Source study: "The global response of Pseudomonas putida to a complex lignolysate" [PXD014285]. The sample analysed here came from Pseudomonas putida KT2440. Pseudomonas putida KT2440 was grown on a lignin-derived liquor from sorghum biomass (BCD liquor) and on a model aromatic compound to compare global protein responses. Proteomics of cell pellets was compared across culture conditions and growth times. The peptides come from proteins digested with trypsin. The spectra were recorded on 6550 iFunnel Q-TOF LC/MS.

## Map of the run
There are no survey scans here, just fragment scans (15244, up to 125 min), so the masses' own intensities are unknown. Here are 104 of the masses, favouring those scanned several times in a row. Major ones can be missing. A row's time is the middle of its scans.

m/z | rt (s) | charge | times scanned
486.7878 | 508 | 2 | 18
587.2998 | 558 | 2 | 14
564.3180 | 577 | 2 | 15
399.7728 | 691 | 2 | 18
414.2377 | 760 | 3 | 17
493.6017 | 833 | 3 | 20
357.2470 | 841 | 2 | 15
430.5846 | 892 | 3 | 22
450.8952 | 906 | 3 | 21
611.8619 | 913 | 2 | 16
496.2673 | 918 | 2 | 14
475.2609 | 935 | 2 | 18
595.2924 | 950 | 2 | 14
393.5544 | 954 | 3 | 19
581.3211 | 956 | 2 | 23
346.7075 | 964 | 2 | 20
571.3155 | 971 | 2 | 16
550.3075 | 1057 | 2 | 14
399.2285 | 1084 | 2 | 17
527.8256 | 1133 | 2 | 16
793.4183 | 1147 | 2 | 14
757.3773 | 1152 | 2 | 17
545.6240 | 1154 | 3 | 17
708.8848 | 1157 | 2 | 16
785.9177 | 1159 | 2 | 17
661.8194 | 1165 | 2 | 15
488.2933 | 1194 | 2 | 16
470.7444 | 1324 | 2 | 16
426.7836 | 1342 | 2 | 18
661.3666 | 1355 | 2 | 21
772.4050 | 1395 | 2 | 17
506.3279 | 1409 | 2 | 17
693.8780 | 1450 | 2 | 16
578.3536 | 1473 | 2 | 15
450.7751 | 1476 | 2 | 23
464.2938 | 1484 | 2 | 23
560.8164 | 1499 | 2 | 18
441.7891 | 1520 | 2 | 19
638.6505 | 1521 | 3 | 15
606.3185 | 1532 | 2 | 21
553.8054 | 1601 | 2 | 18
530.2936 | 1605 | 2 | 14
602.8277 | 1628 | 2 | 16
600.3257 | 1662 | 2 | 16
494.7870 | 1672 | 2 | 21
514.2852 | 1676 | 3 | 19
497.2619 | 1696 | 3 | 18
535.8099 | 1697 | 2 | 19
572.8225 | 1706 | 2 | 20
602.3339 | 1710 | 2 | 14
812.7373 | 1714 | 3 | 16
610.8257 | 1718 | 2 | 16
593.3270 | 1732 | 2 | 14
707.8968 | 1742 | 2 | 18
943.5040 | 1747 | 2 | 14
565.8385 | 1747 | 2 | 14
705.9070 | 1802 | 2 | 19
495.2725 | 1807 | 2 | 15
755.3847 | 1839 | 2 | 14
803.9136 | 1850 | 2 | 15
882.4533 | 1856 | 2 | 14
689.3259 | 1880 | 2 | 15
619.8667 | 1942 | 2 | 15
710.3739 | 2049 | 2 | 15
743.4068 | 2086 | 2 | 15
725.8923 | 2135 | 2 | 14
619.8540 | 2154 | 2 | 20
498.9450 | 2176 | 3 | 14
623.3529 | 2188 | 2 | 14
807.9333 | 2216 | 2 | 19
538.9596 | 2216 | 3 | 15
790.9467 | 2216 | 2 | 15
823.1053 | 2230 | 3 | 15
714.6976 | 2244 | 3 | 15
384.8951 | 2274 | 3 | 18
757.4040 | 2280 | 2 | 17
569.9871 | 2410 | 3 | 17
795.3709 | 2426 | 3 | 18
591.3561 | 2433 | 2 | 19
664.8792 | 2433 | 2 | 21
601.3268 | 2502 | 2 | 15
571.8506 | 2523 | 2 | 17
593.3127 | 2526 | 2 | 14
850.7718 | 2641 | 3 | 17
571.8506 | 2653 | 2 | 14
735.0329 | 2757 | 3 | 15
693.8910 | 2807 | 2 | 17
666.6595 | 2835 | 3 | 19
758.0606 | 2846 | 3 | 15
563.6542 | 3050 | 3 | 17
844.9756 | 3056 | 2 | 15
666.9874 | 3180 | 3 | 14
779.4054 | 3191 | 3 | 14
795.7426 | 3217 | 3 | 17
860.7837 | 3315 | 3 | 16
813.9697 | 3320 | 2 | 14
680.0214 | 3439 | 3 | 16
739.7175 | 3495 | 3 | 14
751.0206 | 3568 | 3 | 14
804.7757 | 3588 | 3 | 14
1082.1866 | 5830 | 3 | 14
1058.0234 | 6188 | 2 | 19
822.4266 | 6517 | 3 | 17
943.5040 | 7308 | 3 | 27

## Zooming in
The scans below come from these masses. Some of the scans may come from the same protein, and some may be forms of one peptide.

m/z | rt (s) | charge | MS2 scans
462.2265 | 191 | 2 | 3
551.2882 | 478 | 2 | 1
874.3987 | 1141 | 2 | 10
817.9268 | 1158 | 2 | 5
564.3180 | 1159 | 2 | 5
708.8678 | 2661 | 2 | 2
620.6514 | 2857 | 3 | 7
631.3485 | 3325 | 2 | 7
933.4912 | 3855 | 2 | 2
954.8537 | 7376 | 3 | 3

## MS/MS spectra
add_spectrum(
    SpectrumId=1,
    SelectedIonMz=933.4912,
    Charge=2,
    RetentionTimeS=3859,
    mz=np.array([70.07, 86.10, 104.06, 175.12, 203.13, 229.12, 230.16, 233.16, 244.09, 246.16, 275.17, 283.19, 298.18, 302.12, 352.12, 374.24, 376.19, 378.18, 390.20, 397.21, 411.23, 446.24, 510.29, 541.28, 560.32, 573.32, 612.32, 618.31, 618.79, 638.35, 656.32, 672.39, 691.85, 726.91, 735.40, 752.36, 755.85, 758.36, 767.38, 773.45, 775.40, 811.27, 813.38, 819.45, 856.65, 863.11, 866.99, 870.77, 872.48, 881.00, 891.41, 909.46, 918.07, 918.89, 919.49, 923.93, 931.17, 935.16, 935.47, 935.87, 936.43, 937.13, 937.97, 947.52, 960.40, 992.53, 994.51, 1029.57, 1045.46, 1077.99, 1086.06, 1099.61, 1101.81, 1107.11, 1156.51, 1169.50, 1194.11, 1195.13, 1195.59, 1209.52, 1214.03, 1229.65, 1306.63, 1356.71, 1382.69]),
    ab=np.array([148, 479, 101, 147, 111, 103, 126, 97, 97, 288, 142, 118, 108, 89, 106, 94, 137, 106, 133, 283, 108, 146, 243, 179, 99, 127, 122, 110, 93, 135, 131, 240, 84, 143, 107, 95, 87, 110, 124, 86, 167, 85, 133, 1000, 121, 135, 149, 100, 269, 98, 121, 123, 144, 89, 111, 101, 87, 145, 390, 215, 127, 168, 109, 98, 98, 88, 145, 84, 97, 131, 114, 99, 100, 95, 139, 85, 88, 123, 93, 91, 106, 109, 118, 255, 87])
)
Peak identities: 175.12 is y1 +R, 246.16 is y2 +A, 446.24 is y4 +AE, 672.39 is y6 +II, 872.48 is y8 +EA, 1099.61 is y10 +QV, 1356.71 is y12 +QE, 735.40 is y13²⁺ +L, 819.45 is y15²⁺ +PA, 229.12 is b2 +DL, 397.21 is b4 +PA, 510.29 is b5 +L, 638.35 is b6 +Q, 994.51 is b9 +EQV, 866.99 is y16-H2O²⁺, 298.18 is a3, 86.10 is immonium L/I
Peptide matches:
1. DLPALQEQVEAIIAEAR, 99%

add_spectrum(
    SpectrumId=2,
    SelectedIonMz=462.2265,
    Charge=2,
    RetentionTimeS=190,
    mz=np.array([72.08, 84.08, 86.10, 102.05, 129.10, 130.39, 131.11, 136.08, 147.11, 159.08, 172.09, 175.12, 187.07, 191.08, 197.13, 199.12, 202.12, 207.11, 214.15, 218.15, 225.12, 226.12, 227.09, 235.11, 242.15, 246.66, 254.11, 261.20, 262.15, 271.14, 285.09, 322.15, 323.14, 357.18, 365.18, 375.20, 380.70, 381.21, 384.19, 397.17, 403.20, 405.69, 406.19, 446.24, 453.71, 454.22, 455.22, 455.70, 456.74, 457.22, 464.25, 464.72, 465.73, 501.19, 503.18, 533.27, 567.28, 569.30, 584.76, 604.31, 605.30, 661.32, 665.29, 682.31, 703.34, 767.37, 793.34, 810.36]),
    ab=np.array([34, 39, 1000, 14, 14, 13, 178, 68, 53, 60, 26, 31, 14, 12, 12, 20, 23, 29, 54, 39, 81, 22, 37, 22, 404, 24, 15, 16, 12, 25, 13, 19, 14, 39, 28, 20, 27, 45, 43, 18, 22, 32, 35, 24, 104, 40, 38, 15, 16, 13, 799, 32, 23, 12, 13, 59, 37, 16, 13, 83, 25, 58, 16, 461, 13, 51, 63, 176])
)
Peak identities: 147.11 is y1 +K, 218.15 is y2 +A, 381.21 is y3 +Y, 567.28 is y5 +GE, 682.31 is y6 +D, 810.36 is y7 +Q, 405.69 is y7²⁺, 242.15 is b2 +IQ, 357.18 is b3 +D, 665.29 is y6-NH3, 793.34 is y7-NH3, 225.12 is b2-NH3, 397.17 is b4-NH3, 214.15 is a2, 453.71 is precursor-NH3²⁺, 159.08 is internal-GE-CO, 187.07 is internal-GE, 207.11 is internal-YA-CO, 235.11 is internal-YA, 84.08 is immonium K-NH3, 86.10 is immonium L/I, 136.08 is immonium Y
Peptide matches:
1. IQDGEYAK, 90%

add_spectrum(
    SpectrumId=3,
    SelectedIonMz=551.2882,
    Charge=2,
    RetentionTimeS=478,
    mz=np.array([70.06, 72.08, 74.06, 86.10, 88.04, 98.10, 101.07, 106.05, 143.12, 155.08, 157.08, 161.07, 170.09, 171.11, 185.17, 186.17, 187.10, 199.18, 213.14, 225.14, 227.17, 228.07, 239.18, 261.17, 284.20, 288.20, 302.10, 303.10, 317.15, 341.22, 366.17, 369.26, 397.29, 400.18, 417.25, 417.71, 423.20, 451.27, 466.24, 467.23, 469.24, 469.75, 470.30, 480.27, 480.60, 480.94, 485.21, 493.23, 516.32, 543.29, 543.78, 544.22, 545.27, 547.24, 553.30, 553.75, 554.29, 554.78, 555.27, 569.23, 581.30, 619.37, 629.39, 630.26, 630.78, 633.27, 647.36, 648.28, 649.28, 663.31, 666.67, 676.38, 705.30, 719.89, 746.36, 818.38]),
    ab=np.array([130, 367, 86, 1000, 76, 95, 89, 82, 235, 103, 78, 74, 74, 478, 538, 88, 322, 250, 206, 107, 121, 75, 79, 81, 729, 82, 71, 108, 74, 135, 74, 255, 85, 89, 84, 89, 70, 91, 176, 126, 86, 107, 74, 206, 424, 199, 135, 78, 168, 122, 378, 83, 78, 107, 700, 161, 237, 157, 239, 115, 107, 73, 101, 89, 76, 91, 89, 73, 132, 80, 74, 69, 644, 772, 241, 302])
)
Peak identities: 485.21 is y5, 648.28 is y6 +Y, 705.30 is y7 +G, 818.38 is y8 +I, 466.24 is y9²⁺ +I, 171.11 is b2 +VA, 284.20 is b3 +I, 397.29 is b4 +I, 630.26 is y6-H2O, 493.23 is y10-NH3²⁺, 143.12 is a2, 72.08 is immonium V, 86.10 is immonium L/I, 101.07 is immonium Q
Peptide matches:
1. VAIIGYGSQGH, 90%

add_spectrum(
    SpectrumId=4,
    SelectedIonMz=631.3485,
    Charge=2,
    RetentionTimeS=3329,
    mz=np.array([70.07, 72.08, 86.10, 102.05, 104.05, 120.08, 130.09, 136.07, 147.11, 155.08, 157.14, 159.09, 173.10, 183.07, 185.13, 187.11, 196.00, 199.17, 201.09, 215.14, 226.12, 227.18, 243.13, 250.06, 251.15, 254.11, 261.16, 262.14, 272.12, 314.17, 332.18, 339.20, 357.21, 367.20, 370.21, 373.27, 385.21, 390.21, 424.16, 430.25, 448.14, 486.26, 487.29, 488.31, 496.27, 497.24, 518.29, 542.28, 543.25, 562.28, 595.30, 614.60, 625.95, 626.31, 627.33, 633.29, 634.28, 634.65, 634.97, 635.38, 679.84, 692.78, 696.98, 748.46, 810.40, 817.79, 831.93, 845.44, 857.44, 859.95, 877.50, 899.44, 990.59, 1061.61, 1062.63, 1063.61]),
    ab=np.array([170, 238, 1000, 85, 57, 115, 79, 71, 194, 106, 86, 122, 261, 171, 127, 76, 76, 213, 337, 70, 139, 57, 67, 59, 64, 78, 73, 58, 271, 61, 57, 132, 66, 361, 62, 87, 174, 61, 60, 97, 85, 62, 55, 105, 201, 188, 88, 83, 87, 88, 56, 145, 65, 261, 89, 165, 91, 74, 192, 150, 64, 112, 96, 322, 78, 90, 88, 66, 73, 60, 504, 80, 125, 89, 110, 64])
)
Peak identities: 147.11 is y1 +K, 488.31 is y4 +DLI, 635.38 is y5 +F, 748.46 is y6 +I, 877.50 is y7 +E, 990.59 is y8 +L, 1061.61 is y9 +A, 201.09 is b2 +EA, 272.12 is b3 +A, 385.21 is b4 +L, 627.33 is b6 +EI, 130.09 is y1-NH3, 430.25 is y7-H2O²⁺, 487.29 is y8-NH3²⁺, 183.07 is b2-H2O, 254.11 is b3-H2O, 367.20 is b4-H2O, 102.05 is a1, 185.13 is internal-AL, 215.14 is internal-LE-CO, 243.13 is internal-LE, 261.16 is internal-IF, 314.17 is internal-ALE, 86.10 is immonium L/I, 120.08 is immonium F
Peptide matches:
1. EAALEIFDLIK, 99%

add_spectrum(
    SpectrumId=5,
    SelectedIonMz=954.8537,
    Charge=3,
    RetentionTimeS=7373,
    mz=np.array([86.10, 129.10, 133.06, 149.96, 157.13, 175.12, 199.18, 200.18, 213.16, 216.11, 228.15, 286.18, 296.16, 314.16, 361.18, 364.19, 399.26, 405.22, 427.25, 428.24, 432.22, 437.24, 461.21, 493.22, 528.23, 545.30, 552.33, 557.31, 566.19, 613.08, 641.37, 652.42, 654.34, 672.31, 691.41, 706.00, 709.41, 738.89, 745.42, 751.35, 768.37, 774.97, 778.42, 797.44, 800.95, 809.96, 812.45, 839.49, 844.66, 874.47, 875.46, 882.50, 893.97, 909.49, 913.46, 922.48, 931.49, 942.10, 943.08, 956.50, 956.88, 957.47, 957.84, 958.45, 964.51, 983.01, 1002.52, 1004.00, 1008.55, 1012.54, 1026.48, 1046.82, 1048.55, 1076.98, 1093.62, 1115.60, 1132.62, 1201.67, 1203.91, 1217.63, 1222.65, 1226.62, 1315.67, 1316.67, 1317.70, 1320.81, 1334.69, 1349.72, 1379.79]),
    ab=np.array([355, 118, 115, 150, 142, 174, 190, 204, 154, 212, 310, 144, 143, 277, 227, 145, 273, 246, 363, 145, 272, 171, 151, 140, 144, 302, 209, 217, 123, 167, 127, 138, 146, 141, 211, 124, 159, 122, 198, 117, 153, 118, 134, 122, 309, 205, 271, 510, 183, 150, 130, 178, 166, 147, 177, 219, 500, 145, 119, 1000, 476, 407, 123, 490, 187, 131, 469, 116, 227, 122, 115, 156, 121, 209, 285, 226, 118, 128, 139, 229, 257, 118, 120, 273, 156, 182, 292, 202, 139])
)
Peak identities: 361.18 is y3 +GER, 432.22 is y4 +A, 545.30 is y5 +L, 745.42 is y7 +SL, 874.47 is y8 +E, 931.49 is y9 +G, 1002.52 is y10 +A, 1115.60 is y11 +L, 1315.67 is y13 +AE, 1012.54 is y20²⁺, 427.25 is b4, 839.49 is b8, 641.37 is y6-NH3, 913.46 is y9-H2O, 1226.62 is y12-H2O, 296.16 is b3-H2O, 286.18 is a3, 399.26 is a4, 86.10 is immonium L/I
Peptide matches:
1. LAELVVDVPSLLANLAELAGESLLAGER, 90%

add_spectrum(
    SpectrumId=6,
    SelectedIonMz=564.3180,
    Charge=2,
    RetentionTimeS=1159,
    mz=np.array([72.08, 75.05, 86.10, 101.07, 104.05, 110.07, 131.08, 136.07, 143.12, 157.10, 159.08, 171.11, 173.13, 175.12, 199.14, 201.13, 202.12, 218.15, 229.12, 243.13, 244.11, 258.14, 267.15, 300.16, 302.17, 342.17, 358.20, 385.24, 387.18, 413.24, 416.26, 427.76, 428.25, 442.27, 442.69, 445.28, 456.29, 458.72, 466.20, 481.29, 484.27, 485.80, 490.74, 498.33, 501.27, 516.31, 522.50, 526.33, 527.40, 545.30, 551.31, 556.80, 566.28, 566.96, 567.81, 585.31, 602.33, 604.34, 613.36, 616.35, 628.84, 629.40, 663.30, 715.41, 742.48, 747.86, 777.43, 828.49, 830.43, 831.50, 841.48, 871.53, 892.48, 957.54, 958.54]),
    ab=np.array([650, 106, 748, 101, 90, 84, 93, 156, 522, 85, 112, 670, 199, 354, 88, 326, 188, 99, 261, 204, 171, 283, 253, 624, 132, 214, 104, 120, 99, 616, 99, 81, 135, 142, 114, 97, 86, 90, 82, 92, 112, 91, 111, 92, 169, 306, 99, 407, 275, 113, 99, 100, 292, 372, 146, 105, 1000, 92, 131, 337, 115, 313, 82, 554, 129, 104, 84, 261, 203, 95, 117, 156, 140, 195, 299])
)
Peak identities: 175.12 is y1 +R, 416.26 is y3 +QL, 545.30 is y4 +E, 602.33 is y5 +G, 715.41 is y6 +I, 828.49 is y7 +I, 957.54 is y8 +E, 171.11 is b2 +GI, 300.16 is b3 +E, 413.24 is b4 +I, 526.33 is b5 +I, 143.12 is a2, 498.33 is a5, 86.10 is immonium L/I, 101.07 is immonium Q
Peptide matches:
1. GIEIIGEQLR, 99%

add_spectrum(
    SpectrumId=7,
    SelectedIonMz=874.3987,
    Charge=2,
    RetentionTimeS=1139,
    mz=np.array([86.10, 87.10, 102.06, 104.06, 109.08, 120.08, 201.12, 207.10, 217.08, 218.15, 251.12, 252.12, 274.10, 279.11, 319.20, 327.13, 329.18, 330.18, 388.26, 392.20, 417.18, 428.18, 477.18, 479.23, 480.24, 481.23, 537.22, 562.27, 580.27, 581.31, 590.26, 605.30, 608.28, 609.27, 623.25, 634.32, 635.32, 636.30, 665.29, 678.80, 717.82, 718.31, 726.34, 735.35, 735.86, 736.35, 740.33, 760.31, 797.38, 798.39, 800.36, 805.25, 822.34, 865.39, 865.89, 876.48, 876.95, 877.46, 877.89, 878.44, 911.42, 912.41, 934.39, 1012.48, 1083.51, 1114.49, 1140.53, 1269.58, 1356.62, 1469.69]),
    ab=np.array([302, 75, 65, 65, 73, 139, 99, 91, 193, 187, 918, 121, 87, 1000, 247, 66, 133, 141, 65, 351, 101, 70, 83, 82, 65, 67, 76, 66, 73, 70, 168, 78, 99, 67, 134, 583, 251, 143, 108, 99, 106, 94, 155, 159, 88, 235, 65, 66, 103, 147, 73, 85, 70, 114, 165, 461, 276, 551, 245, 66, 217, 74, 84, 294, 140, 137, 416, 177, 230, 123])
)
Peak identities: 218.15 is y2 +AK, 319.20 is y3 +T, 634.32 is y6 +PSM, 797.38 is y7 +Y, 911.42 is y8 +N, 1012.48 is y9 +T, 1083.51 is y10 +A, 1140.53 is y11 +G, 1269.58 is y12 +E, 1356.62 is y13 +S, 678.80 is y13²⁺, 1469.69 is y14 +I, 735.35 is y14²⁺, 279.11 is b2 +MF, 392.20 is b3 +I, 479.23 is b4 +S, 608.28 is b5 +E, 665.29 is b6 +G, 1114.49 is b10, 726.34 is y14-H2O²⁺, 590.26 is b5-H2O, 718.31 is b7-H2O, 934.39 is b9-NH3, 251.12 is a2, 865.39 is precursor-H2O²⁺, 865.89 is precursor-NH3²⁺, 217.08 is internal-SE, 274.10 is internal-SEG, 417.18 is internal-PSMT, 86.10 is immonium L/I, 102.06 is immonium E, 104.06 is immonium M, 120.08 is immonium F
Peptide matches:
1. MFISEGATNYPSMTAK, 99%

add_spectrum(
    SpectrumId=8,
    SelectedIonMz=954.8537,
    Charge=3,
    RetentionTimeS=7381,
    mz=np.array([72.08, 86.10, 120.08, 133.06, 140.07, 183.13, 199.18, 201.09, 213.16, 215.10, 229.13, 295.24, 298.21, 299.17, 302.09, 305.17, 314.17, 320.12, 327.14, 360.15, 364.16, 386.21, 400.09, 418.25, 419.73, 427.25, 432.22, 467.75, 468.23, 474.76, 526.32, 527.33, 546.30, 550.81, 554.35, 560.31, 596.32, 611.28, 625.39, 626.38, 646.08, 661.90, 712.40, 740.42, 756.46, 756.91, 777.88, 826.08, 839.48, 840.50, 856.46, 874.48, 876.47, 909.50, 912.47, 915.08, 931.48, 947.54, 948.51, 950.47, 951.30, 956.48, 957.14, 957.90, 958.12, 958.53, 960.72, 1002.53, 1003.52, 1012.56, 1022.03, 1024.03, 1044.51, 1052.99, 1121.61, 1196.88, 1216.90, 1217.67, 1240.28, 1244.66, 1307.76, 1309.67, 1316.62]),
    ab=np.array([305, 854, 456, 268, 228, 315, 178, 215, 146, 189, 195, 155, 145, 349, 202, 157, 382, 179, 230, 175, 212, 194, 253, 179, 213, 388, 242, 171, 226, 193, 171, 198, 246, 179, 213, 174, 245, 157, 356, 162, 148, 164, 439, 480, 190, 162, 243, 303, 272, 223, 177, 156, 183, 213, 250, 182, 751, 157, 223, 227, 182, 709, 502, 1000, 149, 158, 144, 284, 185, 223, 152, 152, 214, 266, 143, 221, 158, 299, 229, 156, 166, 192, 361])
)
The same precursor as scan 5 and at about the same time. Recurring here: that scan's b4, b8, y4, y8, y9, y10 and y20²⁺.
Peak identities: 432.22 is y4, 874.48 is y8, 931.48 is y9 +G, 1002.53 is y10 +A, 1244.66 is y12 +EL, 1012.56 is y20²⁺, 314.17 is b3 +LAE, 427.25 is b4 +L, 526.32 is b5 +V, 625.39 is b6 +V, 740.42 is b7 +D, 839.48 is b8 +V, 856.46 is y8-H2O, 298.21 is internal-LLA, 72.08 is immonium V, 86.10 is immonium L/I
Peptide matches:
1. LAELVVDVPSLLANLAELAGESLLAGER, 90%

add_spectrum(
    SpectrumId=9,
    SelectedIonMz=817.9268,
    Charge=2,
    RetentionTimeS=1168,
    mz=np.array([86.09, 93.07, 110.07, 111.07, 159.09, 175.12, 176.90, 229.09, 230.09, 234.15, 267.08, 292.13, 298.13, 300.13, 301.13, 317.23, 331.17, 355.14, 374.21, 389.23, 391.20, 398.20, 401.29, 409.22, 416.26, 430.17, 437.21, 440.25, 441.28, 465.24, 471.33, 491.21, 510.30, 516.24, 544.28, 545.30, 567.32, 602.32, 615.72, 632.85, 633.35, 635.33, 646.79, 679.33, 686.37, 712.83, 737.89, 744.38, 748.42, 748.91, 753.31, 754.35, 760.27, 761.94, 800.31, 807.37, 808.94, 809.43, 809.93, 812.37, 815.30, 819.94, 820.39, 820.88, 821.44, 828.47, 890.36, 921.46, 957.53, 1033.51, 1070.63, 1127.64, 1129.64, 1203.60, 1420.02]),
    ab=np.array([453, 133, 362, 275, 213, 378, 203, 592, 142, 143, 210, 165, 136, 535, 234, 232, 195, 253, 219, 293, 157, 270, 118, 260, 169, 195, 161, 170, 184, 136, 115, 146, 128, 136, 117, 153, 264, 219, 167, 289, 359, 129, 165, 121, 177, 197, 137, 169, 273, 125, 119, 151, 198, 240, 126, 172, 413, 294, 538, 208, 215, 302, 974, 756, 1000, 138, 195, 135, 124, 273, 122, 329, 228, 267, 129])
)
Compared with scan 6, the neutral mass is about 507.22 Da heavier. Shared peaks include scan 6's y1, y3, y4, y5 and y8. Shifted by that mass: that scan's b3 to 807.37 (b8 here).
Peak identities: 175.12 is y1 +R, 416.26 is y3 +QL, 545.30 is y4 +E, 602.32 is y5 +G, 957.53 is y8 +EII, 1070.63 is y9 +I, 1127.64 is y10 +G, 632.85 is y11²⁺ +H, 229.09 is b2 +NN, 300.13 is b3 +A, 807.37 is b8, 808.94 is precursor-H2O²⁺, 809.43 is precursor-NH3²⁺, 86.09 is immonium L/I, 110.07 is immonium H, 633.35 is y11²⁺ M+1, 809.93 is precursor-NH3²⁺ M+1
Peptide matches:
1. NNAAHGIEIIGEQLR, 99%

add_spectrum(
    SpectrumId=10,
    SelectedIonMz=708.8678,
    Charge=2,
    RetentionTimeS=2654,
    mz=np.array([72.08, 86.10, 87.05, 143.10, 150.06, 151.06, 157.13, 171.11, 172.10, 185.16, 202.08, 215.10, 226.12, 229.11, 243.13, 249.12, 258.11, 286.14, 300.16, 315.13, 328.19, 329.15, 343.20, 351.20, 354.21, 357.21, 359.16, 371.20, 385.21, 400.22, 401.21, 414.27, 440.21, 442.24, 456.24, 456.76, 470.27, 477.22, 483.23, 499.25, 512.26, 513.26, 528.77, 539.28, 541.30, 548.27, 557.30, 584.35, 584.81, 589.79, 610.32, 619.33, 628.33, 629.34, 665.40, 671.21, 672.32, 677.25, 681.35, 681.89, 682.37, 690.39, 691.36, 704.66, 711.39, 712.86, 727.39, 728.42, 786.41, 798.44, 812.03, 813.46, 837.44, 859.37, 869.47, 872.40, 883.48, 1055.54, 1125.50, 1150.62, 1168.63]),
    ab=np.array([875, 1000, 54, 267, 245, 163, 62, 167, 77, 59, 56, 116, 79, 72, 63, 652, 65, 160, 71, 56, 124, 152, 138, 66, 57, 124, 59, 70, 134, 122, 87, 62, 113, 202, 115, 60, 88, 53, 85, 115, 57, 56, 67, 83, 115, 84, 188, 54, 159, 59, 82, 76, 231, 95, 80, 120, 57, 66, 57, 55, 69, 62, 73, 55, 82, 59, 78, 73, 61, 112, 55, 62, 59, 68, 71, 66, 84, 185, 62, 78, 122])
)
Peak identities: 150.06 is y1 +M, 249.12 is y2 +V, 548.27 is y5 +ADL, 171.11 is b2 +VA, 286.14 is b3 +D, 385.21 is b4 +V, 456.24 is b5 +A, 557.30 is b6 +T, 628.33 is b7 +A, 727.39 is b8 +V, 798.44 is b9 +A, 869.47 is b10 +A, 1055.54 is b12 +AD, 1168.63 is b13 +L, 539.28 is b6-H2O, 610.32 is b7-H2O, 1150.62 is b13-H2O, 357.21 is a4, 215.10 is internal-DV, 258.11 is internal-AAD, 300.16 is internal-ADL, 328.19 is internal-DLV, 329.15 is internal-AAAD, 343.20 is internal-VATA, 72.08 is immonium V, 86.10 is immonium L/I
Peptide matches:
1. VADVATAVAAADLVM, 99%

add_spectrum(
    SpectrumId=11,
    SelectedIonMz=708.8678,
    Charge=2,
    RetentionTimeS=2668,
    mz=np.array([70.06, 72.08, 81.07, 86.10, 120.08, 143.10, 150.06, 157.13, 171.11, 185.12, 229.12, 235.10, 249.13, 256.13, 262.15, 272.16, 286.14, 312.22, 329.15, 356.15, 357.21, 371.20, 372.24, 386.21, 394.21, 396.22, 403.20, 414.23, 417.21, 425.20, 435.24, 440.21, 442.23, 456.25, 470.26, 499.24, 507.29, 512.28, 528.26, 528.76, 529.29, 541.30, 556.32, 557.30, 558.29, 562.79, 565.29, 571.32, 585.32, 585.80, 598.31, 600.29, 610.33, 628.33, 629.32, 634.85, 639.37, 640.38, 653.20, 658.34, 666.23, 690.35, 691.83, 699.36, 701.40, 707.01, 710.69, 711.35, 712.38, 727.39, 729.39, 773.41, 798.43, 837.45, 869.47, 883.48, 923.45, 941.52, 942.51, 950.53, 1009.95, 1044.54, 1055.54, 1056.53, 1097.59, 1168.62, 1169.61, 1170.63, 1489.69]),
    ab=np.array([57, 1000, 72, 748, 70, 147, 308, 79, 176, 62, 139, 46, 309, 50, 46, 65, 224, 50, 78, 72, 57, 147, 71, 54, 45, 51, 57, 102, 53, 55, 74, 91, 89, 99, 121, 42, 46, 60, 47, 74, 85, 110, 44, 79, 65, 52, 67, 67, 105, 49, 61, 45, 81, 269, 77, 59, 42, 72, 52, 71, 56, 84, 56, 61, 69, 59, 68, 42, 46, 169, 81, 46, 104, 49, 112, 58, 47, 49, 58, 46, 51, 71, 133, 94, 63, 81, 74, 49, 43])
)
The same precursor as scan 10 and at about the same time. Shared peaks include that scan's b7, b8, b9, b10, b12, b13, y1 and y2.
Peak identities: 150.06 is y1 +M, 249.13 is y2 +V, 690.35 is y7, 171.11 is b2 +VA, 286.14 is b3 +D, 456.25 is b5 +VA, 557.30 is b6 +T, 628.33 is b7 +A, 727.39 is b8 +V, 798.43 is b9 +A, 869.47 is b10 +A, 1055.54 is b12 +AD, 1168.62 is b13 +L, 610.33 is b7-H2O, 529.29 is a6, 229.12 is internal-DL, 329.15 is internal-AAAD, 72.08 is immonium V, 86.10 is immonium L/I
Peptide matches:
1. VADVATAVAAADLVM, 99%

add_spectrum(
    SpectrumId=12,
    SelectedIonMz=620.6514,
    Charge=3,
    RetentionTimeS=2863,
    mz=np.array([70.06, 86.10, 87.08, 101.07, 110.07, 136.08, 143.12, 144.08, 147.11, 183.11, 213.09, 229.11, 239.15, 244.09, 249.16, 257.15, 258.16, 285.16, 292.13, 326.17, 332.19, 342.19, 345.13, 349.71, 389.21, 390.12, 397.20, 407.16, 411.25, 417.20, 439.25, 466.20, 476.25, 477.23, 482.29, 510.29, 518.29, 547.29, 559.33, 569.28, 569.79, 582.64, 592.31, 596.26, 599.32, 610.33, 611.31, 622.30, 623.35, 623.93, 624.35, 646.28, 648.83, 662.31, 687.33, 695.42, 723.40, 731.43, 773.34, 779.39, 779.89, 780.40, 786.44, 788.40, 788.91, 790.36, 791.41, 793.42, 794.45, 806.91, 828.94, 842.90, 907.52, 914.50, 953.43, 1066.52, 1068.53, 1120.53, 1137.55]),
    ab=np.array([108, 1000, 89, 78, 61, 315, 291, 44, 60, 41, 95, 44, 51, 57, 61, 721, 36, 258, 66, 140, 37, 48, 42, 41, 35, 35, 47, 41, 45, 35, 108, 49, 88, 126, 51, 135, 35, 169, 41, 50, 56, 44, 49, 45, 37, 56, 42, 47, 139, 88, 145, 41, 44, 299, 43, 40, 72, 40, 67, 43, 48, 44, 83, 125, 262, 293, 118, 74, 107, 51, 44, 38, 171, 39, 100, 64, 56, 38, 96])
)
Peak identities: 147.11 is y1 +K, 332.19 is y3 +NA, 389.21 is y4 +G, 476.25 is y5 +S, 547.29 is y6 +A, 662.31 is y7 +D, 790.36 is y8 +Q, 953.43 is y9 +Y, 1066.52 is y10 +I, 1137.55 is y11 +A, 569.28 is y11²⁺, 788.40 is y15²⁺, 285.16 is b4, 610.33 is b7 +PDL, 723.40 is b8 +I, 794.45 is b9 +A, 907.52 is b10 +I, 773.34 is y8-NH3, 1120.53 is y11-NH3, 779.39 is y15-H2O²⁺, 779.89 is y15-NH3²⁺, 592.31 is b7-H2O, 144.08 is a3, 213.09 is internal-PD, 244.09 is internal-QD, 292.13 is internal-YQ, 326.17 is internal-IPD, 407.16 is internal-YQD, 439.25 is internal-IPDL, 510.29 is internal-PDLIA, 70.06 is immonium P, 86.10 is immonium L/I, 101.07 is immonium Q, 136.08 is immonium Y
Peptide matches:
1. GGGIPDLIAIYQDASGNAK, 99%

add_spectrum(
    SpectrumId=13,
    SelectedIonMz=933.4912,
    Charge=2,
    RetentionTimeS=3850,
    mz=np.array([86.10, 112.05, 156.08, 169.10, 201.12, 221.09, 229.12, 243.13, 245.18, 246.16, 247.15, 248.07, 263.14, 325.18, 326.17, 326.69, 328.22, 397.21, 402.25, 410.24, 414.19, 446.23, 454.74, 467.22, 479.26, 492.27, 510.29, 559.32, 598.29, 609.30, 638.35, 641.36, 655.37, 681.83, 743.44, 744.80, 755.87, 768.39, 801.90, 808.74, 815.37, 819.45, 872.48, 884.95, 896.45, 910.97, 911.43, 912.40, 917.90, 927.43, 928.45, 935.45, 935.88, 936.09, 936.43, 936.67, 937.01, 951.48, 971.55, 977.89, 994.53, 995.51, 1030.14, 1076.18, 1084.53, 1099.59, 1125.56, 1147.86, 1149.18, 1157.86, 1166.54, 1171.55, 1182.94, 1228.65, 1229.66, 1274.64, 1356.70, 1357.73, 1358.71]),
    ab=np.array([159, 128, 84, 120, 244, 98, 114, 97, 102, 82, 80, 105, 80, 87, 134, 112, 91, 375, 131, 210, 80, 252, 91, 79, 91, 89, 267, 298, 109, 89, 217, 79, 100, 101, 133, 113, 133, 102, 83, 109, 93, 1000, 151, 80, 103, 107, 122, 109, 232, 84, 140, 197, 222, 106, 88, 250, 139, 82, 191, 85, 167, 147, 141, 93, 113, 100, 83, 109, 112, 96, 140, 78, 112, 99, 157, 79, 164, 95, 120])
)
Same precursor as scan 1 and at about the same time. Shared peaks include scan 1's b6, b9, y2, y4, y8, y10, y12 and y15²⁺.
Peak identities: 246.16 is y2 +AR, 446.23 is y4 +AE, 559.32 is y5 +I, 743.44 is y7 +AI, 872.48 is y8 +E, 971.55 is y9 +V, 1099.59 is y10 +Q, 1228.65 is y11 +E, 1356.70 is y12 +Q, 819.45 is y15²⁺ +PAL, 229.12 is b2 +DL, 326.17 is b3 +P, 397.21 is b4 +A, 510.29 is b5 +L, 638.35 is b6 +Q, 994.53 is b9 +EQV, 655.37 is y6-NH3, 492.27 is b5-H2O, 201.12 is a2, 410.24 is internal-PALQ, 86.10 is immonium L/I
Peptide matches:
1. DLPALQEQVEAIIAEAR, 99%

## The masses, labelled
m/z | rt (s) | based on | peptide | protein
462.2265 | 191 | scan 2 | IQDGEYAK | ilvC
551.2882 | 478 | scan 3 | VAIIGYGSQGH | ilvC
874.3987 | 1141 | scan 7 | MFISEGATNYPSMTAK | ilvC
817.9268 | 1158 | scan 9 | NNAAHGIEIIGEQLR | ilvC
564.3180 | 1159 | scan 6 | GIEIIGEQLR | ilvC
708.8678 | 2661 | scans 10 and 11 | VADVATAVAAADLVM | ilvC
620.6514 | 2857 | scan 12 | GGGIPDLIAIYQDASGNAK | ilvC
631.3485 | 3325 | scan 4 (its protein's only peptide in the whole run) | EAALEIFDLIK | Uncharacterized protein (Q88NG3) (rests on one peptide)
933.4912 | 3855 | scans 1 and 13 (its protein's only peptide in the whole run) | DLPALQEQVEAIIAEAR | pmbA (rests on one peptide)
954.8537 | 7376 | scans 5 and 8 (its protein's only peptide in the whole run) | LAELVVDVPSLLANLAELAGESLLAGER | FAD dependent oxidoreductase domain-containing protein (Q88D96) (rests on one peptide)

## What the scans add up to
- Scans 2, 3, 6, 7, 9, 10, 11 and 12: 7 peptides of Ketol-acid reductoisomerase (NADP(+)) (ilvC, Q88DZ0). These scans cover residues 19-29, 63-77, 143-161, 281-304 and 307-321 of its 338 residues.